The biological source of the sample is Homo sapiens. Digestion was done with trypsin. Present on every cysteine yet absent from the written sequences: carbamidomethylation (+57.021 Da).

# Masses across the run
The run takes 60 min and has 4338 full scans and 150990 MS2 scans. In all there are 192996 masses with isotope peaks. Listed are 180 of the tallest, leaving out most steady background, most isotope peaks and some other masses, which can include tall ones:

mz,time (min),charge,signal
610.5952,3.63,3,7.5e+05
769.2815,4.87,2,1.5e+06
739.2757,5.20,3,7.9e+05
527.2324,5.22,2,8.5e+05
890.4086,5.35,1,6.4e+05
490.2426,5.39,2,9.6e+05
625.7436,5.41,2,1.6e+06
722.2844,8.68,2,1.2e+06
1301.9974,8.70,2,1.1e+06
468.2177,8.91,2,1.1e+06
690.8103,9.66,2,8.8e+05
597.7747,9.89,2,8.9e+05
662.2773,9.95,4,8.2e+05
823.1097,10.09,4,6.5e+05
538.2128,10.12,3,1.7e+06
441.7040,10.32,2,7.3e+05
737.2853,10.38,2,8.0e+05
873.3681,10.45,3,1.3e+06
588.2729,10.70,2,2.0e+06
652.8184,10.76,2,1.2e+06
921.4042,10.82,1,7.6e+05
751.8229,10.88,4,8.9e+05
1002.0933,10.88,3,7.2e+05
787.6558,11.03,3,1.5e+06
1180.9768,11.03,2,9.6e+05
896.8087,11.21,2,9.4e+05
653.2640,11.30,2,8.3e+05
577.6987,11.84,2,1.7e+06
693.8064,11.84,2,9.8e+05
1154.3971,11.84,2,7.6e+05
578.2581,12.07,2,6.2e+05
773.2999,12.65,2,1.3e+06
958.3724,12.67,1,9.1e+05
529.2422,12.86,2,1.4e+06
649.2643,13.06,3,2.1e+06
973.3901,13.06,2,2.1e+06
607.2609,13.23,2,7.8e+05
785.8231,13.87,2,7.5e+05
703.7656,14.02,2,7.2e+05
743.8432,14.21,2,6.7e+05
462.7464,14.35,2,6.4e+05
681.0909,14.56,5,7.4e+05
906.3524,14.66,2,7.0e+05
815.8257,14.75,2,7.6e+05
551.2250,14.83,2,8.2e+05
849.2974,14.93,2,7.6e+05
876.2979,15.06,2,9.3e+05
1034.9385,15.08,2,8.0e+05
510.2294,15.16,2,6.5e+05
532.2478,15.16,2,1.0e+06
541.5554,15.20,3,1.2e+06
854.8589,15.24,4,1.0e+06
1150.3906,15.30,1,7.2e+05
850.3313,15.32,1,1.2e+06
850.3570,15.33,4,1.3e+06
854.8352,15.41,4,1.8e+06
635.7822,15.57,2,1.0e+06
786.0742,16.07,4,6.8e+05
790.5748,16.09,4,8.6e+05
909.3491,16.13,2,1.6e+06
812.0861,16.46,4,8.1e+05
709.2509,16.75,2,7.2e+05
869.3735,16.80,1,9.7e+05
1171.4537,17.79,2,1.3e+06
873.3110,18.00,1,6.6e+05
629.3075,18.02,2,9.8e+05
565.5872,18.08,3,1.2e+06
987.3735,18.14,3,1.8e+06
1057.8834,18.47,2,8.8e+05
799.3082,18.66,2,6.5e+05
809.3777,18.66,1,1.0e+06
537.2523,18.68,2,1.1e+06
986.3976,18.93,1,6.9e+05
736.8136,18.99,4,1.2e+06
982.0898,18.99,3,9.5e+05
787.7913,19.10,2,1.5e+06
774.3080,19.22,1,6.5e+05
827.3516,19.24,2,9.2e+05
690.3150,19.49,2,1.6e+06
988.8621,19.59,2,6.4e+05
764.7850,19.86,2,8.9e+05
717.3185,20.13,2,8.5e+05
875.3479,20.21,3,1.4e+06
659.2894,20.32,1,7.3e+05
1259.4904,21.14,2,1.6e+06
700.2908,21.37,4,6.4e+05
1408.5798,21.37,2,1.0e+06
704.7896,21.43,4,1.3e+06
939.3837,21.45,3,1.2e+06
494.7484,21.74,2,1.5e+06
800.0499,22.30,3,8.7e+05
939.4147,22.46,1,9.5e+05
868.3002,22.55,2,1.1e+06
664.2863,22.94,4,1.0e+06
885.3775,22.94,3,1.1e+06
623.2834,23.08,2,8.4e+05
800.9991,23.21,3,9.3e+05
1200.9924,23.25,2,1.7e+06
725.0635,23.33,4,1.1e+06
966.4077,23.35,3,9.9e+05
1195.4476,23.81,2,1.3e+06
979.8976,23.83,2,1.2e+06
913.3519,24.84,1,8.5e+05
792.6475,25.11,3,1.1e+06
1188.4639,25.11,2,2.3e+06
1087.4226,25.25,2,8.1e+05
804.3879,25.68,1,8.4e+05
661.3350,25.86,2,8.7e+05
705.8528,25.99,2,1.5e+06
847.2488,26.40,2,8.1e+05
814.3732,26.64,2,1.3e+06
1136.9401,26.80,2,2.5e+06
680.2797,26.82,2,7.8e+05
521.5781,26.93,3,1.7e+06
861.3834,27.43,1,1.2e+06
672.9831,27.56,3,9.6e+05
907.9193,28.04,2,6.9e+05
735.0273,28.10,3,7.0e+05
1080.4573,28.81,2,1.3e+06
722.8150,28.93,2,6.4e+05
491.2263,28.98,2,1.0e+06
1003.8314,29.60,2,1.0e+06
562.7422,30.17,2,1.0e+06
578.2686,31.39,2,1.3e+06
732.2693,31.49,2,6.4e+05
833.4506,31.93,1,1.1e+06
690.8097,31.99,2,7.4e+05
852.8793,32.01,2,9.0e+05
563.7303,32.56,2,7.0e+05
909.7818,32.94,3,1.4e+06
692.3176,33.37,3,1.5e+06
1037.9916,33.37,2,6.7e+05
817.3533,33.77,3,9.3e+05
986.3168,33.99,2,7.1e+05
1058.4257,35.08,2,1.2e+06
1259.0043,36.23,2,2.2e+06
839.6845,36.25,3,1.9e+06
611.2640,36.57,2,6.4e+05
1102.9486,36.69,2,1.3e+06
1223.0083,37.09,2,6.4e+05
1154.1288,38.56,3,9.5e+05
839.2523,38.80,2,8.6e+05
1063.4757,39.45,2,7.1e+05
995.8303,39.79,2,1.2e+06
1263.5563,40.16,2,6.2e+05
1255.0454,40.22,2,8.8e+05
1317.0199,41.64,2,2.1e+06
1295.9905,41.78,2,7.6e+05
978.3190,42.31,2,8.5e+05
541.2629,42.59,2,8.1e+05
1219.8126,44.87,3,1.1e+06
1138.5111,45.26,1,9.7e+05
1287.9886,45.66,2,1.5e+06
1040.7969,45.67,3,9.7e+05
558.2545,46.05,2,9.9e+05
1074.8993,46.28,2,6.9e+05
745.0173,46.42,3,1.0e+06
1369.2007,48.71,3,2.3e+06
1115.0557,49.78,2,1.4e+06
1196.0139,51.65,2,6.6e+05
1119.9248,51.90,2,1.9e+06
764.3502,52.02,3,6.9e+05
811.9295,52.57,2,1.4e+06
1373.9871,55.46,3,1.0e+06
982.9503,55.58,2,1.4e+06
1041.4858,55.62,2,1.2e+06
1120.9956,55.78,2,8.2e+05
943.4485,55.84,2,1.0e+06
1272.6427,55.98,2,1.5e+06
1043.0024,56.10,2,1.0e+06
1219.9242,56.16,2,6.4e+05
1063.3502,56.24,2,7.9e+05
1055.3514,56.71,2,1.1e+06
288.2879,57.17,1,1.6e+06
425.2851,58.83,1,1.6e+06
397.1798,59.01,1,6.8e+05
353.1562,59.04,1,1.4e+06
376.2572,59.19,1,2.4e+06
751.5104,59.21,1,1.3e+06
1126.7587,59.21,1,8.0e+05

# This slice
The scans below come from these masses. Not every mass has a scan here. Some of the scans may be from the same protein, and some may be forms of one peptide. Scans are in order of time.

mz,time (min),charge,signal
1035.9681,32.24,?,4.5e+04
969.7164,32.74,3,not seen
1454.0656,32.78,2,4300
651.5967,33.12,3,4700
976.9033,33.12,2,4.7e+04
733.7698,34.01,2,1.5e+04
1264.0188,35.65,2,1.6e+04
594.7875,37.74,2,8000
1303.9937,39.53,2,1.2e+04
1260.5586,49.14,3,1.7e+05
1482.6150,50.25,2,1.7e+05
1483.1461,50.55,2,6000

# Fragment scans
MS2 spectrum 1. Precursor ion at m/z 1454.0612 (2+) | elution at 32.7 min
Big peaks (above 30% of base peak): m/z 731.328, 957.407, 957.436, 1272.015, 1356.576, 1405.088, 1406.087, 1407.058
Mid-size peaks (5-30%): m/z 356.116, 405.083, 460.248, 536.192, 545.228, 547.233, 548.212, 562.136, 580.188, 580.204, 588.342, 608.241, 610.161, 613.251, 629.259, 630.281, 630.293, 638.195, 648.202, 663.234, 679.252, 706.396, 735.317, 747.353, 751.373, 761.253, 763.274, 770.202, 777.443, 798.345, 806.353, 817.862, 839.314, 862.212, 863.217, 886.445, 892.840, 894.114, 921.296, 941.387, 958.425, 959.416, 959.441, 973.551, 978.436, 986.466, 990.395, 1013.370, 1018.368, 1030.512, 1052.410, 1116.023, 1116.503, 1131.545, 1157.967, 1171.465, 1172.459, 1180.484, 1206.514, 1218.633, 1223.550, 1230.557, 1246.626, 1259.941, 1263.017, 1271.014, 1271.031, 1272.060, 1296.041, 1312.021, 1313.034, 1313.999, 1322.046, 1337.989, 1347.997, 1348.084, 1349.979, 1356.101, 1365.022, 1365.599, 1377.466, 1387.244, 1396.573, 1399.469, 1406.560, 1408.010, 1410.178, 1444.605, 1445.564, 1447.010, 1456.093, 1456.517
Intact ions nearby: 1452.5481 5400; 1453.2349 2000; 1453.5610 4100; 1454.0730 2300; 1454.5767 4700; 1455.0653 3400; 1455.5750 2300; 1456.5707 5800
Shortlist: {"ANT[Phospho]PDS[Phospho]DITEKTEDSSVPETPDNER": 0.55, "ANT[Phospho]PDSDITEKT[Phospho]EDSSVPETPDNER": 0.25, "ANT[Phospho]PDSDIT[Phospho]EKTEDSSVPETPDNER": 0.10}
Protein: SWI/SNF-related matrix-associated actin-dependent regulator of chromatin subfamily A containing DEAD/H box 1 (SMARCAD1, Q9H4L7)
Annotated peaks, assuming the first: y5-NH3 at 613.251, y5 at 630.281, b6-H3PO4 at 648.202, y6 at 731.328, b14^2+ at 839.314, y8 at 957.436, y17-H2O^2+ at 958.425, y20-H3PO4^2+ at 1116.023, y11 at 1230.557, y22^2+ at 1271.031, prec-H3PO4^2+ at 1405.088, prec-NH3^2+ at 1445.564

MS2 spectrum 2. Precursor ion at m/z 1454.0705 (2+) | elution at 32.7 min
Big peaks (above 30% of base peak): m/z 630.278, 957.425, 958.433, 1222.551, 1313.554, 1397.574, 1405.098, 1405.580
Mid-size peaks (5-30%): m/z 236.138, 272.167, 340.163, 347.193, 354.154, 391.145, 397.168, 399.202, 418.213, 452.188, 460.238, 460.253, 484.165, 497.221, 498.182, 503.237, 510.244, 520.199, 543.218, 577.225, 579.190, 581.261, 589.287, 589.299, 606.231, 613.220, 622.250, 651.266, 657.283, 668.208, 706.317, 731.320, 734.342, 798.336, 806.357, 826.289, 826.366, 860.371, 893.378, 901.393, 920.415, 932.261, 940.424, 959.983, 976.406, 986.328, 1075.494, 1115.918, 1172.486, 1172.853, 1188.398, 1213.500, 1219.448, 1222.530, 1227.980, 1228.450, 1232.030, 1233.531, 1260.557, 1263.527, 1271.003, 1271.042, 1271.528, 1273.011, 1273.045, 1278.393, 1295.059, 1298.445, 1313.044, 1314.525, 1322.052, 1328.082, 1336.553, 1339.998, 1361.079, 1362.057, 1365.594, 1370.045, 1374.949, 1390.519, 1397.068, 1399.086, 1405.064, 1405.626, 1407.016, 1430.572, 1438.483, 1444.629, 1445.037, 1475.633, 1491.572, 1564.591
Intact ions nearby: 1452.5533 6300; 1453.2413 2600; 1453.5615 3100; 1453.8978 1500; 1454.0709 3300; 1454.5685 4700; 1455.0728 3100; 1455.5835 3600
Shortlist: {"ANTPDSDITEKTEDS[Phospho]S[Phospho]VPETPDNER": 0.20, "ANT[Phospho]PDS[Phospho]DITEKTEDSSVPETPDNER": 0.15, "ANT[Phospho]PDSDITEKT[Phospho]EDSSVPETPDNER": 0.10, "ANT[Phospho]PDSDITEKTEDS[Phospho]SVPETPDNER": 0.10}
Protein: SWI/SNF-related matrix-associated actin-dependent regulator of chromatin subfamily A containing DEAD/H box 1 (SMARCAD1, Q9H4L7), if the peptide is right
Annotated peaks, assuming the first: y3 at 418.213, y5 at 630.278, y6 at 731.320, y7 at 860.371, y8 at 957.425, y21-H3PO4^2+ at 1213.500, y11 at 1390.519, prec-H3PO4^2+ at 1405.098

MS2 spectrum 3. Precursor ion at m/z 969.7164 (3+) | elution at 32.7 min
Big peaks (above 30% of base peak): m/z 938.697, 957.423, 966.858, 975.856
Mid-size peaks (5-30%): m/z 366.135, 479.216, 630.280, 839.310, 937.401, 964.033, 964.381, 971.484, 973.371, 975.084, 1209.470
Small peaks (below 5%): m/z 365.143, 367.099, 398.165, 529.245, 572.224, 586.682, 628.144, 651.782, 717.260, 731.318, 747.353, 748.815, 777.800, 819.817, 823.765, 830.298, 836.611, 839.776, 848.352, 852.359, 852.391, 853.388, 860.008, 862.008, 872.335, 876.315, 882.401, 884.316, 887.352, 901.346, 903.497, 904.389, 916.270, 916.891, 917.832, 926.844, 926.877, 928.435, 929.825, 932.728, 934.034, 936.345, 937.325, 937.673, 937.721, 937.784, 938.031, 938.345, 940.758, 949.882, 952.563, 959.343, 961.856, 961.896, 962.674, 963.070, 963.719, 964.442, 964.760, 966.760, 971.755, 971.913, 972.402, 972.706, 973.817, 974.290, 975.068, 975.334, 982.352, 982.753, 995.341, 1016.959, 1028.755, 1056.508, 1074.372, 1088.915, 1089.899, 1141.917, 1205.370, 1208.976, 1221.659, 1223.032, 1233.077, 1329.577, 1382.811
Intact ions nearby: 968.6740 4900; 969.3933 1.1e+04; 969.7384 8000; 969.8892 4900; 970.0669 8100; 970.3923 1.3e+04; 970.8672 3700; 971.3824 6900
Shortlist: {"ANT[Phospho]PDS[Phospho]DITEKTEDSSVPETPDNER": 0.75, "ANT[Phospho]PDSDITEKTEDS[Phospho]SVPETPDNER": 0.05}
Protein: SWI/SNF-related matrix-associated actin-dependent regulator of chromatin subfamily A containing DEAD/H box 1 (SMARCAD1, Q9H4L7), if the peptide is right
Annotated peaks, assuming the first: b3 at 367.099, y8^2+ at 479.216, y5 at 630.280, b12^2+ at 717.260, y6 at 731.318, b14-H2O^2+ at 830.298, b14^2+ at 839.310, y15^2+ at 852.391, b8-H3PO4 at 876.315, b16-NH3^2+ at 917.832, b17-H3PO4^2+ at 926.877, y8 at 957.423, prec-H2O^3+ at 963.719, prec-NH3^3+ at 964.033, b17-H2O^2+ at 966.858, b8 at 974.290, b17^2+ at 975.856, y9 at 1056.508, b19^2+ at 1088.915

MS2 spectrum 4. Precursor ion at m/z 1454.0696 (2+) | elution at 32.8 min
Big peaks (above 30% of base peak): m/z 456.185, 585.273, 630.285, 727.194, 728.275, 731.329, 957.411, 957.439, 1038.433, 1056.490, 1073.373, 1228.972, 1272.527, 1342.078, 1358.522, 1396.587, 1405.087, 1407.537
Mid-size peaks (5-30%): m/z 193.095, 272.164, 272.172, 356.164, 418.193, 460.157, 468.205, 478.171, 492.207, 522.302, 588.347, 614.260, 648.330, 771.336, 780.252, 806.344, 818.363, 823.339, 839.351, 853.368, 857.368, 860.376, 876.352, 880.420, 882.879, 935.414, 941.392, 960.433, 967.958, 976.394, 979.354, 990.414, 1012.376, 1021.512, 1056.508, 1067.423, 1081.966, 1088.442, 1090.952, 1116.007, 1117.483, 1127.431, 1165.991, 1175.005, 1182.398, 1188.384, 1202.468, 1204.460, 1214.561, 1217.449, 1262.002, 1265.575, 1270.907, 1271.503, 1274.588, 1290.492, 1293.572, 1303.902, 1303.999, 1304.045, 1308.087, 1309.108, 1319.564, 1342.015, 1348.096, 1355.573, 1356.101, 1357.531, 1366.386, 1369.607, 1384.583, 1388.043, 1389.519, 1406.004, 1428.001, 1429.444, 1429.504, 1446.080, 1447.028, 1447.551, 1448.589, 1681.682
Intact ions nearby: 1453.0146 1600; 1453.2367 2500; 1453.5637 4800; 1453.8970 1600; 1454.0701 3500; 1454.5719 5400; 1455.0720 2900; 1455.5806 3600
Shortlist: {"ANTPDSDITEKTEDS[Phospho]S[Phospho]VPETPDNER": 0.75, "ANT[Phospho]PDS[Phospho]DITEKTEDSSVPETPDNER": 0.05}
Protein: SWI/SNF-related matrix-associated actin-dependent regulator of chromatin subfamily A containing DEAD/H box 1 (SMARCAD1, Q9H4L7), if the peptide is right
Annotated peaks, assuming the first: y5 at 630.285, y6 at 731.329, y7 at 860.376, y8 at 957.439, y9 at 1056.490, y22-H3PO4^2+ at 1262.002, b24-NH3^2+ at 1358.522, prec-H3PO4^2+ at 1405.087, y12-H3PO4 at 1407.537

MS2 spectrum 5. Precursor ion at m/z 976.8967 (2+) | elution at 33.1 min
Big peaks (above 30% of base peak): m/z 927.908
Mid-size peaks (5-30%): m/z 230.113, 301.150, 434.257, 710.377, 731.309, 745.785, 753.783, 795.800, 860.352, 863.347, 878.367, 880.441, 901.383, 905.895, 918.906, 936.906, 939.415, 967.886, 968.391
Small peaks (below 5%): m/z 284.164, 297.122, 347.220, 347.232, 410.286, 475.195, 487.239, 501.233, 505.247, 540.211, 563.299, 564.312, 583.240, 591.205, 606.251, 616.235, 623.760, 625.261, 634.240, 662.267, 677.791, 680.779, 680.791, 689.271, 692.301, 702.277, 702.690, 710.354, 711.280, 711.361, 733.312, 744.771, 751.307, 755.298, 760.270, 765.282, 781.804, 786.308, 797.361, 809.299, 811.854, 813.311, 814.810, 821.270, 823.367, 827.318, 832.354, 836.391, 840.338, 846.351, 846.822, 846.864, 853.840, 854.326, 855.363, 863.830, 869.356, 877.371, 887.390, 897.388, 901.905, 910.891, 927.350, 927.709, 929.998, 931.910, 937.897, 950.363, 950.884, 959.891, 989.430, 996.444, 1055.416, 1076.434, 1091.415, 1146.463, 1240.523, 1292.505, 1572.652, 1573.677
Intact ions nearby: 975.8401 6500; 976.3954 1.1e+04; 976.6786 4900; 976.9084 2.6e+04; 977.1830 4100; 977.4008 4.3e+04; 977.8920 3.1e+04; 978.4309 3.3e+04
Shortlist: {"GLCRDEEDTS[Phospho]FESLSK": 0.95}
Protein: TRAF family member-associated NF-kappa-B activator (TANK, Q92844)
Annotated peaks: y3 at 347.232, y4 at 434.257, b4 at 487.239, y5 at 563.299, y6 at 710.377, b12-H3PO4^2+ at 711.280, b6 at 731.309, b12^2+ at 760.270, a7 at 832.354, b7 at 860.352, y7 at 877.371, y8-H3PO4 at 880.441, prec-H3PO4^2+ at 927.908, prec-H2O^2+ at 967.886, prec-NH3^2+ at 968.391, b9 at 1076.434, b11-H3PO4 at 1292.505

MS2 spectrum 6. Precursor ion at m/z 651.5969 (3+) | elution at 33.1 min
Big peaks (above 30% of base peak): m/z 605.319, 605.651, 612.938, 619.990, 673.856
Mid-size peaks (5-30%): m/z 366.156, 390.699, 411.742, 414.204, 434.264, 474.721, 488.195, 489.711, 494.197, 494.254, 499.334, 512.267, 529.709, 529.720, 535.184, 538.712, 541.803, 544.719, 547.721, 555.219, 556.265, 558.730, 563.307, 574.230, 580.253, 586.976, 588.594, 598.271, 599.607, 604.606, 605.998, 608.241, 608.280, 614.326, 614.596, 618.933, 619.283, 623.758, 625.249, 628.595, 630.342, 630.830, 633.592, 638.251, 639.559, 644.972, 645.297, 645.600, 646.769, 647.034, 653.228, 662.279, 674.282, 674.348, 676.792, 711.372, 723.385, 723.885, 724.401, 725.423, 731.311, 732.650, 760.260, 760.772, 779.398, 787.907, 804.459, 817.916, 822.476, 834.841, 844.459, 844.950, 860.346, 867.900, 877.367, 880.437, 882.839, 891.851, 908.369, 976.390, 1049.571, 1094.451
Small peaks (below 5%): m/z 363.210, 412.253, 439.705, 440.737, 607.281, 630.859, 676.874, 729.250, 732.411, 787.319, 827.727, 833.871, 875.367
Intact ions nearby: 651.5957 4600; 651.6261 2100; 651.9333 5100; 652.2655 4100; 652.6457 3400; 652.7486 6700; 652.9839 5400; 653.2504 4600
The same neutral mass as scan 5, in a different charge state and at about the same time. Shared peaks include that scan's b6, b7, b12^2+, y4, y5 and y7.
Shortlist: {"GLCRDEEDTS[Phospho]FESLSK": 0.70, "GLCRDEEDTSFES[Phospho]LSK": 0.05, "GLCRDEEDTSFESLS[Phospho]K": 0.05}
Protein: TRAF family member-associated NF-kappa-B activator (TANK, Q92844)
Annotated peaks, assuming the first: b6^2+ at 366.156, y4 at 434.264, b8^2+ at 488.195, y8^2+ at 489.711, b9-H2O^2+ at 529.709, b9^2+ at 538.712, y5 at 563.307, prec-H3PO4^3+ at 618.933, prec-H2O^3+ at 645.600, b11-H3PO4^2+ at 646.769, b6 at 731.311, b12^2+ at 760.260, y7-H3PO4 at 779.398, b7 at 860.346, y7 at 877.367, y8-H3PO4 at 880.437, y14-H2O^2+ at 882.839, y14^2+ at 891.851

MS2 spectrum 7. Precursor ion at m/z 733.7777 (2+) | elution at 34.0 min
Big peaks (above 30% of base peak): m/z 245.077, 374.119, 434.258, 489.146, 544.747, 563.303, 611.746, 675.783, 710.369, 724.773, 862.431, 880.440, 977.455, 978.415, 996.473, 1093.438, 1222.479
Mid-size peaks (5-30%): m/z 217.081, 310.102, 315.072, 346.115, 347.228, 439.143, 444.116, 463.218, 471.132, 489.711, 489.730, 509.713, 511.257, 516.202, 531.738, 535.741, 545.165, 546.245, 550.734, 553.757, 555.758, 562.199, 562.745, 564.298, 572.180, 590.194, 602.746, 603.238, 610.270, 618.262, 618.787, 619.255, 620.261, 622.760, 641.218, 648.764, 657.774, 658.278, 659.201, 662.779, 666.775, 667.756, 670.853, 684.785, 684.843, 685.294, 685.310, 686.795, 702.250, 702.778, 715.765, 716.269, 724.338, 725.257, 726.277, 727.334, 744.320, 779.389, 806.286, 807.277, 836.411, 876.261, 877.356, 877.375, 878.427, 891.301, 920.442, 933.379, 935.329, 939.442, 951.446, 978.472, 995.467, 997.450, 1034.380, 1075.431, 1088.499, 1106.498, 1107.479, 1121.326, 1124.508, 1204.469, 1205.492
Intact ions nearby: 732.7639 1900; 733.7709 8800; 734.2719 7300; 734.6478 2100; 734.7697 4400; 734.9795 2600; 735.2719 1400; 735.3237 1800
Against scan 5, this peptide measures about 486.24 Da lighter. The peaks in common include that scan's y3, y4, y5, y6 and y7. Moved by the same mass: scan 5's b6 to 245.077 (b2 here), b7 to 374.119 (b3 here), b9 to 590.194 (b5 here).
Shortlist: {"DEEDTS[Phospho]FESLSK": 0.99}
Protein: TRAF family member-associated NF-kappa-B activator (TANK, Q92844)
Annotated peaks: a2 at 217.081, b2 at 245.077, internal S[Phospho]F at 315.072, y3 at 347.228, b3 at 374.119, y4 at 434.258, internal S[Phospho]FE at 444.116, b4-H2O at 471.132, b4 at 489.146, y8^2+ at 489.711, internal TS[Phospho]FE at 545.165, a5 at 562.199, y5 at 563.303, b5-H2O at 572.180, b5 at 590.194, y10-H2O^2+ at 602.746, y10-NH3^2+ at 603.238, y10^2+ at 611.746, y11-NH3^2+ at 667.756, prec-H3PO4^2+ at 684.785, y6 at 710.369, prec-H2O^2+ at 724.773, y7-H3PO4 at 779.389, b7-H3PO4 at 806.286, y7 at 877.375, y8-H3PO4 at 880.440, b8-H3PO4 at 935.329, y8 at 978.415, y9-H3PO4 at 995.467, y9-H3PO4 13C at 996.473, y9-H2O at 1075.431, y9 at 1093.438, y10-H3PO4 at 1124.508, y10-H2O at 1204.469, y10 at 1222.479

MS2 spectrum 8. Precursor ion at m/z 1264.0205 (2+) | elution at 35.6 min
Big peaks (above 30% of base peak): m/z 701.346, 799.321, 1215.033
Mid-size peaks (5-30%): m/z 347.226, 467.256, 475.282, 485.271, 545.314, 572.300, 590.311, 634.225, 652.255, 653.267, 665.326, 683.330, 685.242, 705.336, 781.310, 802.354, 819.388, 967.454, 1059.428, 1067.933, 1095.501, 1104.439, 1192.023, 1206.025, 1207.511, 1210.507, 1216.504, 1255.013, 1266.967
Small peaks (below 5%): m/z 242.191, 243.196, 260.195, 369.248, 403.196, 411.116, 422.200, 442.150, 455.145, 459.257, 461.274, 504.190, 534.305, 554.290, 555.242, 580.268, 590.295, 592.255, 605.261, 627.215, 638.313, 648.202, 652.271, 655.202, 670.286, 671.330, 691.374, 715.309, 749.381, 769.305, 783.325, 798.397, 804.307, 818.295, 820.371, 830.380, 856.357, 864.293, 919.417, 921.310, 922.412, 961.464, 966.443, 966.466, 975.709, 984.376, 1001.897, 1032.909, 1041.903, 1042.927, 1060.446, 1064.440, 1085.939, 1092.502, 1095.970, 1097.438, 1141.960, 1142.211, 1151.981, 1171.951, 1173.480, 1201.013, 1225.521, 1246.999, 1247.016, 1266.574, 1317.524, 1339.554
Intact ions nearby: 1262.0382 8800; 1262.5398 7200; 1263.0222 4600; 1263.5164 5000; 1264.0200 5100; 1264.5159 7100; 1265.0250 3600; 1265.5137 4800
Shortlist: {"KLSS[Phospho]SSEPYEEDEFNDDQSIK": 0.30, "KLS[Phospho]SSSEPYEEDEFNDDQSIK": 0.30, "KLSSS[Phospho]SEPYEEDEFNDDQSIK": 0.20, "KLSSSS[Phospho]EPYEEDEFNDDQSIK": 0.15}
Protein: SWI/SNF-related matrix-associated actin-dependent regulator of chromatin subfamily A containing DEAD/H box 1 (SMARCAD1, Q9H4L7)
Annotated peaks, assuming the first: b2 at 242.191, y2 at 260.195, y3 at 347.226, y4 at 475.282, b5-H3PO4 at 485.271, b6-H3PO4 at 572.300, y5 at 590.311, b6-H2O at 652.271, b6 at 670.286, b7-H3PO4 at 701.346, y6 at 705.336, b13^2+ at 781.310, b8-H3PO4 at 798.397, b7 at 799.321, y7-NH3 at 802.354, y7 at 819.388, y14-NH3^2+ at 856.357, b9-H3PO4 at 961.464, y8 at 966.443, b18-H3PO4^2+ at 1041.903, b9 at 1059.428, y9 at 1095.501, b20-H3PO4^2+ at 1141.960, y10 at 1210.507, prec-H3PO4^2+ at 1215.033, prec-H2O^2+ at 1255.013, b11 at 1317.524, y11 at 1339.554

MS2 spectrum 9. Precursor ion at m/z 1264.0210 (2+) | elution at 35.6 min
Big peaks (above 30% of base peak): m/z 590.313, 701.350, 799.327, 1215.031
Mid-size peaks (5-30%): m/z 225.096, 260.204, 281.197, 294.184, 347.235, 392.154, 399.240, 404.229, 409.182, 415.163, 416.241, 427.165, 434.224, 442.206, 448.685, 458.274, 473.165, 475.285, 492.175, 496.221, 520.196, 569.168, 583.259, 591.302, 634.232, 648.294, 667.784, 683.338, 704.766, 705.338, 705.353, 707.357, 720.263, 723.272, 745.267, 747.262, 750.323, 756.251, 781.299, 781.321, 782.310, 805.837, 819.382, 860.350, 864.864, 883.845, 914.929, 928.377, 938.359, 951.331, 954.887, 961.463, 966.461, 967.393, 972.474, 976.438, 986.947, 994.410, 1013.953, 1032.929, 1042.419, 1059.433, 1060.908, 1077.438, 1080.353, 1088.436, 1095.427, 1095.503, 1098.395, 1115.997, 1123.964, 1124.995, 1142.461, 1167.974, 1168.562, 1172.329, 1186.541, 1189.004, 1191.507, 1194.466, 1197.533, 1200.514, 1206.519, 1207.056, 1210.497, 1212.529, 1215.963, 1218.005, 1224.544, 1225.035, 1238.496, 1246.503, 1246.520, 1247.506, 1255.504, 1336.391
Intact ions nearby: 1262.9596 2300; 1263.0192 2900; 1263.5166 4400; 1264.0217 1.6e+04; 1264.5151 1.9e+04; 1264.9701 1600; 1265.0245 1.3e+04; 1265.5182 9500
Shortlist: {"KLS[Phospho]SSSEPYEEDEFNDDQSIK": 0.40, "KLSS[Phospho]SSEPYEEDEFNDDQSIK": 0.30, "KLSSS[Phospho]SEPYEEDEFNDDQSIK": 0.20, "KLSSSS[Phospho]EPYEEDEFNDDQSIK": 0.10}
Protein: SWI/SNF-related matrix-associated actin-dependent regulator of chromatin subfamily A containing DEAD/H box 1 (SMARCAD1, Q9H4L7)
Annotated peaks, assuming the first: y3 at 347.235, b3-NH3 at 392.154, b3 at 409.182, internal NDDQ at 473.165, y4 at 475.285, internal FNDD at 492.175, b4 at 496.221, b5 at 583.259, y5 at 590.313, internal PYEED at 634.232, b12-H3PO4^2+ at 667.784, b7-H3PO4 at 701.350, y6 at 705.338, b13^2+ at 781.299, b7-H2O at 781.321, b7-NH3 at 782.310, b7 at 799.327, b14-H3PO4^2+ at 805.837, y7 at 819.382, y14^2+ at 864.864, b9-H3PO4 at 961.463, y8 at 966.461, b9-NH3 at 1042.419, b9 at 1059.433, y9 at 1095.503, prec-H3PO4^2+ at 1215.031, prec-NH3^2+ at 1255.504

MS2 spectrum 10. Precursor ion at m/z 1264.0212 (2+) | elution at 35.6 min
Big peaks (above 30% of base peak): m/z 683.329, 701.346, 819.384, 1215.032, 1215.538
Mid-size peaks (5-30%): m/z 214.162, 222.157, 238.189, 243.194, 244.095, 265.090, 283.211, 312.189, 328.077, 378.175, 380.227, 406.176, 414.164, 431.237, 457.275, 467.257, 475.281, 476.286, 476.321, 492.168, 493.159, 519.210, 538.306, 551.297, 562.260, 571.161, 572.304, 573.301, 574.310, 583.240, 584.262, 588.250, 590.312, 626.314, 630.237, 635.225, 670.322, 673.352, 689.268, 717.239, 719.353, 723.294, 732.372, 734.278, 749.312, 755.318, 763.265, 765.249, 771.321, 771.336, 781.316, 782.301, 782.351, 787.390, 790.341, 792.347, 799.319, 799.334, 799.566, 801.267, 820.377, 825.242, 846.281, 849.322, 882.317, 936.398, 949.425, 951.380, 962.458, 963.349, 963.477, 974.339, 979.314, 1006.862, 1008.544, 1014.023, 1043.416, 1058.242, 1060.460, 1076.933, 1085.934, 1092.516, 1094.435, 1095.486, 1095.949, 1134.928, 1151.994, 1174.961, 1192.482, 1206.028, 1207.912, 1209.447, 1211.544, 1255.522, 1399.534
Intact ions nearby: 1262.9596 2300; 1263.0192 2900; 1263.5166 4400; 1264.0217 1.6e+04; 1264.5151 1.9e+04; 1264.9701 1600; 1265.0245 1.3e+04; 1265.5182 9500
Shortlist: {"KLSS[Phospho]SSEPYEEDEFNDDQSIK": 0.30, "KLSSS[Phospho]SEPYEEDEFNDDQSIK": 0.25, "KLS[Phospho]SSSEPYEEDEFNDDQSIK": 0.20, "KLSSSS[Phospho]EPYEEDEFNDDQSIK": 0.15}
Protein: SWI/SNF-related matrix-associated actin-dependent regulator of chromatin subfamily A containing DEAD/H box 1 (SMARCAD1, Q9H4L7)
Annotated peaks, assuming the first: b3-NH3 at 312.189, y4-H2O at 457.275, y4 at 475.281, internal FNDD at 492.168, b6-H3PO4 at 572.304, b5 at 583.240, y5 at 590.312, b7-H3PO4 at 701.346, a7 at 771.321, b13^2+ at 781.316, b7-NH3 at 782.301, b7 at 799.319, y7 at 819.384, y8-NH3 at 949.425, y19-H3PO4^2+ at 1094.435, y9 at 1095.486, y19-NH3^2+ at 1134.928, y10-H2O at 1192.482, prec-H3PO4^2+ at 1215.032, prec-H3PO4^2+ 13C at 1215.538, prec-NH3^2+ at 1255.522

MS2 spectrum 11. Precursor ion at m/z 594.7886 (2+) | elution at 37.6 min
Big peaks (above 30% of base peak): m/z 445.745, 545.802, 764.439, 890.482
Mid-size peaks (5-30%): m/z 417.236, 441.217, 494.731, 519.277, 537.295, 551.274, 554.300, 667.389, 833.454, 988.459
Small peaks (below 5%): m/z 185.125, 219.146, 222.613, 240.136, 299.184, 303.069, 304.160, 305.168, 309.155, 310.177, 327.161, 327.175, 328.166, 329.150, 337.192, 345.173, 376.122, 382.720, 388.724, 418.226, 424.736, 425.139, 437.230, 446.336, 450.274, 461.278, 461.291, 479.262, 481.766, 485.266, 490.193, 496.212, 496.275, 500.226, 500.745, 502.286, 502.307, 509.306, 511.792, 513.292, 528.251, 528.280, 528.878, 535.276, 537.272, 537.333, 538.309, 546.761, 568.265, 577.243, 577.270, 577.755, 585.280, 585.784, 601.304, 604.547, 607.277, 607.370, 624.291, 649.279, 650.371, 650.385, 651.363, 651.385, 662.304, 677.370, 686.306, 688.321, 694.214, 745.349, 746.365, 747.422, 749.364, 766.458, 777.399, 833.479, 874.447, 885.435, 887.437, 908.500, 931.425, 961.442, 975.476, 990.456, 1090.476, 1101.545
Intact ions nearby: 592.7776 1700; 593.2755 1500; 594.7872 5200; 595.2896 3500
Shortlist: {"SLGS[Phospho]PLLHER": 0.99}
Protein: TRAF family member-associated NF-kappa-B activator (TANK, Q92844)
Annotated peaks: b3-H2O at 240.136, y2 at 304.160, b4-H3PO4 at 327.161, y6^2+ at 382.720, y7-H3PO4^2+ at 417.236, b4 at 425.139, y3 at 441.217, y8-H3PO4^2+ at 445.745, y8^2+ at 494.731, y9-H3PO4^2+ at 502.286, y4-NH3 at 537.272, b6-H3PO4 at 537.295, prec-H3PO4^2+ at 545.802, y9^2+ at 551.274, y4 at 554.300, prec-H2O^2+ at 585.784, y5-NH3 at 650.371, b7-H3PO4 at 650.385, y5 at 667.389, y6-NH3 at 747.422, y6 at 764.439, y7-H3PO4 at 833.454, b8 at 885.435, y8-H3PO4 at 890.482, y7 at 931.425, y8 at 988.459, y9 at 1101.545

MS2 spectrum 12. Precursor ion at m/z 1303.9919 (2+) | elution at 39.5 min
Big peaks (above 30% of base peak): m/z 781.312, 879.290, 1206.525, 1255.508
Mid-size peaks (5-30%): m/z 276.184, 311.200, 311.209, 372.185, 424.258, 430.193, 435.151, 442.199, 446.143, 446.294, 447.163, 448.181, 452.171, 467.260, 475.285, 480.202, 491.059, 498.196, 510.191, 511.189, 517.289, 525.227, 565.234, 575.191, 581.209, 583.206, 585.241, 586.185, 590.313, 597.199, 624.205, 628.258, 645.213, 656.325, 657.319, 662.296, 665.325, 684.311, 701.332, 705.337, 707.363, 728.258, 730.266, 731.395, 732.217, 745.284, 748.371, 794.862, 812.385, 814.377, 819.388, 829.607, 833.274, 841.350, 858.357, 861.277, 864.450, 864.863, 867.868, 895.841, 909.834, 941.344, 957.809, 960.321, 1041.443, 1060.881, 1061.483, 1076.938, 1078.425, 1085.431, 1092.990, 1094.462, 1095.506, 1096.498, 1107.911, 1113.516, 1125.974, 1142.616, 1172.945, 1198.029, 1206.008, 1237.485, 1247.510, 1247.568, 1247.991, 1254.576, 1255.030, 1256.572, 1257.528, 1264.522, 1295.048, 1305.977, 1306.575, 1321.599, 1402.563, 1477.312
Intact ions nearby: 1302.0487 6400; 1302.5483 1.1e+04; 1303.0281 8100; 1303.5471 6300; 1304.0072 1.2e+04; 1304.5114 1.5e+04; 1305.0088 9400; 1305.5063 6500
Shortlist: {"KLS[Phospho]SS[Phospho]SEPYEEDEFNDDQSIK": 0.35, "KLS[Phospho]S[Phospho]SSEPYEEDEFNDDQSIK": 0.25, "KLSS[Phospho]S[Phospho]SEPYEEDEFNDDQSIK": 0.15, "KLS[Phospho]SSS[Phospho]EPYEEDEFNDDQSIK": 0.10}
Protein: SWI/SNF-related matrix-associated actin-dependent regulator of chromatin subfamily A containing DEAD/H box 1 (SMARCAD1, Q9H4L7), if the peptide is right
Annotated peaks, assuming the first: b3-H3PO4 at 311.209, y4 at 475.285, b5-H3PO4 at 565.234, y5 at 590.313, b5-H2O at 645.213, y6 at 705.337, b7-H3PO4 at 781.312, y7 at 819.388, b7-H2O at 861.277, y14^2+ at 864.863, b7 at 879.290, b9-H3PO4 at 1041.443, y9 at 1095.506, prec-H3PO4^2+ at 1255.030

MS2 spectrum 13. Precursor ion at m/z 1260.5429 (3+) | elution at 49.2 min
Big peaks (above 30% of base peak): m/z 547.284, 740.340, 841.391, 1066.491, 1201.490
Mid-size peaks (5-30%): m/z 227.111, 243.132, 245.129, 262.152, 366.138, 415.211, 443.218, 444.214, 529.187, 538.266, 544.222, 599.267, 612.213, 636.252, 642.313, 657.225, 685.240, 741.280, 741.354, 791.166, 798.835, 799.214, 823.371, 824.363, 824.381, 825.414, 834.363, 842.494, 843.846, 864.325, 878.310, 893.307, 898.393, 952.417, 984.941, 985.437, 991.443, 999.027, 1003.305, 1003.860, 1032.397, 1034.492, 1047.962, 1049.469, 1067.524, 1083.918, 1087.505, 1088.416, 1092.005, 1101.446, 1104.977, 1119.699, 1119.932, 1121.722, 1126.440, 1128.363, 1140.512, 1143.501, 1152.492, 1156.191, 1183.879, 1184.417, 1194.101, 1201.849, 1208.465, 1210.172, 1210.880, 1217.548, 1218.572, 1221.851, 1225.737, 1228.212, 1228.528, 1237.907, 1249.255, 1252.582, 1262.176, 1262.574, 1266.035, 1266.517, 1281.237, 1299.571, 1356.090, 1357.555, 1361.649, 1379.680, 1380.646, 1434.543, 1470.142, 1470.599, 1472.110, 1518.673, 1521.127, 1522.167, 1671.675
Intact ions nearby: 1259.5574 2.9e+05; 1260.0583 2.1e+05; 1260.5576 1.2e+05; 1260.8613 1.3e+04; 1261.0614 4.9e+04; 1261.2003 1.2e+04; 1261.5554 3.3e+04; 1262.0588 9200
Shortlist: {"IEEAPEATPQPSQPGPSS[Phospho]PISLS[Phospho]AEEENAEGEVSR": 0.35, "IEEAPEATPQPSQPGPSS[Phospho]PIS[Phospho]LSAEEENAEGEVSR": 0.25, "IEEAPEATPQPSQPGPSSPIS[Phospho]LS[Phospho]AEEENAEGEVSR": 0.10, "IEEAPEATPQPSQPGPS[Phospho]SPISLS[Phospho]AEEENAEGEVSR": 0.05}
Protein: SWI/SNF-related matrix-associated actin-dependent regulator of chromatin subfamily A containing DEAD/H box 1 (SMARCAD1, Q9H4L7), if the peptide is right
Annotated peaks, assuming the first: b2 at 243.132, y2-NH3 at 245.129, y2 at 262.152, b4 at 443.218, y5 at 547.284, b7 at 740.340, b8-H2O at 823.371, b8 at 841.391, y15^2+ at 843.846, y18^2+ at 1032.397, b10-NH3 at 1049.469, b10 at 1066.491, y22-H3PO4^2+ at 1152.492, y22^2+ at 1201.490, y25^2+ at 1357.555, y27^2+ at 1470.142

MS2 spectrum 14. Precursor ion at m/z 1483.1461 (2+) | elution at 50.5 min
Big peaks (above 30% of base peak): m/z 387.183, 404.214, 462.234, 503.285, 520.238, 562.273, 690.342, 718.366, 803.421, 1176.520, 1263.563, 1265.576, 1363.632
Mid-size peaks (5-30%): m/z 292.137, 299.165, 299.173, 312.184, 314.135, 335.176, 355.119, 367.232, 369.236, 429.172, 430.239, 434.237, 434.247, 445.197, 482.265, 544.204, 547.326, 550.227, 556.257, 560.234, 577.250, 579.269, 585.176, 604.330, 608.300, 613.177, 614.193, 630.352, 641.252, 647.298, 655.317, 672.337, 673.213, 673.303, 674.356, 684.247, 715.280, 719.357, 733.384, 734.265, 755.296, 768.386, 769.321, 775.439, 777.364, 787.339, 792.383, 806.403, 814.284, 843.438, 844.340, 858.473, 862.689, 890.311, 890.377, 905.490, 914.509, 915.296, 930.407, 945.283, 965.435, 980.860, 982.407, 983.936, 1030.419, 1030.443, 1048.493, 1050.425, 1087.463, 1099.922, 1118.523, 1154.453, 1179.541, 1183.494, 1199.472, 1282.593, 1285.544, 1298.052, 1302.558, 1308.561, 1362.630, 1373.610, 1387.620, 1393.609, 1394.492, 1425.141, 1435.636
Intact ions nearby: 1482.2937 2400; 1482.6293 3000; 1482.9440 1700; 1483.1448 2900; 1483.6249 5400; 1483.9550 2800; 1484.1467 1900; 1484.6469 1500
Shortlist: {"GIQYIDLSSDS[Phospho]EDVVSPNCSNTVQEK via the M+1 peak": 0.35, "GIQYIDLSS[Phospho]DSEDVVSPNCSNTVQEK via the M+1 peak": 0.35, "GIQYIDLS[Phospho]SDSEDVVSPNCSNTVQEK via the M+1 peak": 0.20}
Protein: SWI/SNF-related matrix-associated actin-dependent regulator of chromatin subfamily A containing DEAD/H box 1 (SMARCAD1, Q9H4L7)
Annotated peaks, assuming the first: b3 at 299.173, y3-NH3 at 387.183, y3 at 404.214, a4 at 434.237, b4 at 462.234, y4 at 503.285, internal QYID at 520.238, y5 at 604.330, b6-H2O at 672.337, b6 at 690.342, y6 at 718.366, a7 at 775.439, b7 at 803.421, y8 at 965.435, y10 at 1176.520, y11 at 1263.563, y12 at 1362.630, y12 13C at 1363.632

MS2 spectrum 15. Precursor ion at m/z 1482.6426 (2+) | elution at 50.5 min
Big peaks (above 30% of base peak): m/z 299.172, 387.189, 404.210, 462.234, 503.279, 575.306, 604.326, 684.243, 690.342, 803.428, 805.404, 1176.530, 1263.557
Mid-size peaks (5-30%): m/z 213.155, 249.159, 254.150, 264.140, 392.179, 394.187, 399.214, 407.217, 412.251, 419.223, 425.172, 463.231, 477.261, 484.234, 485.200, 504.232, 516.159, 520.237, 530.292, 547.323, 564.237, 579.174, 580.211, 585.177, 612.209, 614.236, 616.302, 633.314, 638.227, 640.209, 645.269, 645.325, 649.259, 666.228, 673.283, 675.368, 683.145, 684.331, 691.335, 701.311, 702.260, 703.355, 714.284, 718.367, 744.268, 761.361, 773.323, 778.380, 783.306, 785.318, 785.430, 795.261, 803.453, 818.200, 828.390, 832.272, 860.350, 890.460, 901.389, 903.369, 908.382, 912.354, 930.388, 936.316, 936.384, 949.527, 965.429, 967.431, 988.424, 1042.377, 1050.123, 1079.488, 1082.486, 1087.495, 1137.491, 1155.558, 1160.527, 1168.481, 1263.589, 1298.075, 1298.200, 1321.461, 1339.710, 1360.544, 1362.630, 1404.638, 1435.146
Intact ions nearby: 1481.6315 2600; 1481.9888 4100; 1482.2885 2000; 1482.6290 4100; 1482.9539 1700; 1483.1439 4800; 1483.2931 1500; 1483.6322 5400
Shortlist: {"GIQYIDLSSDS[Phospho]EDVVSPNCSNTVQEK": 0.50, "GIQYIDLSS[Phospho]DSEDVVSPNCSNTVQEK": 0.45}
Protein: SWI/SNF-related matrix-associated actin-dependent regulator of chromatin subfamily A containing DEAD/H box 1 (SMARCAD1, Q9H4L7)
Annotated peaks, assuming the first: b3 at 299.172, y3-NH3 at 387.189, internal YID at 392.179, y3 at 404.210, b4 at 462.234, y4 at 503.279, internal QYID at 520.237, y5 at 604.326, b6 at 690.342, y6 at 718.367, b7-H2O at 785.430, b7 at 803.428, y7 at 805.404, b8 at 890.460, y8 at 965.429, y9 at 1079.488, y10 at 1176.530, y11 at 1263.557, y12 at 1362.630

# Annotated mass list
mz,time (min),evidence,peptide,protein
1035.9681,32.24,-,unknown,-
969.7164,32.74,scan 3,ANT[Phospho]PDS[Phospho]DITEKTEDSSVPETPDNER (uncertain),"SMARCAD1, if the peptide is right"
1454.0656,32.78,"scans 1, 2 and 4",ANTPDSDITEKTEDS[Phospho]S[Phospho]VPETPDNER (uncertain),"SMARCAD1, if the peptide is right"
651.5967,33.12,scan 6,GLCRDEEDTS[Phospho]FESLSK (site uncertain),TANK
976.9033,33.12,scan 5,GLCRDEEDTS[Phospho]FESLSK,TANK
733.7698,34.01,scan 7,DEEDTS[Phospho]FESLSK,TANK
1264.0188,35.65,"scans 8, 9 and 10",KLS[Phospho]SSSEPYEEDEFNDDQSIK (site uncertain),SMARCAD1
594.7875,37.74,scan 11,SLGS[Phospho]PLLHER,TANK
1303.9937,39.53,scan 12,KLS[Phospho]SS[Phospho]SEPYEEDEFNDDQSIK (only a guess),"SMARCAD1, if the peptide is right"
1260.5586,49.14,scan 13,IEEAPEATPQPSQPGPSS[Phospho]PISLS[Phospho]AEEENAEGEVSR (only a guess),"SMARCAD1, if the peptide is right"
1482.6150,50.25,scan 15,GIQYIDLSSDS[Phospho]EDVVSPNCSNTVQEK (site uncertain),SMARCAD1
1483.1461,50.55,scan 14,GIQYIDLSSDS[Phospho]EDVVSPNCSNTVQEK via the M+1 peak (site uncertain),SMARCAD1

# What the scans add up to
- Scans 1, 8, 9, 10, 14 and 15: 3 peptides of SWI/SNF-related matrix-associated actin-dependent regulator of chromatin subfamily A containing DEAD/H box 1 (SMARCAD1, Q9H4L7). These scans cover residues 52-76, 88-113 and 209-229 of its 1026 residues. Scans 2, 3, 4, 12 and 13 may belong here too.
- Scans 5, 6, 7 and 11: 3 peptides of TRAF family member-associated NF-kappa-B activator (TANK, Q92844). These scans cover residues 126-135 and 216-231 of its 425 residues.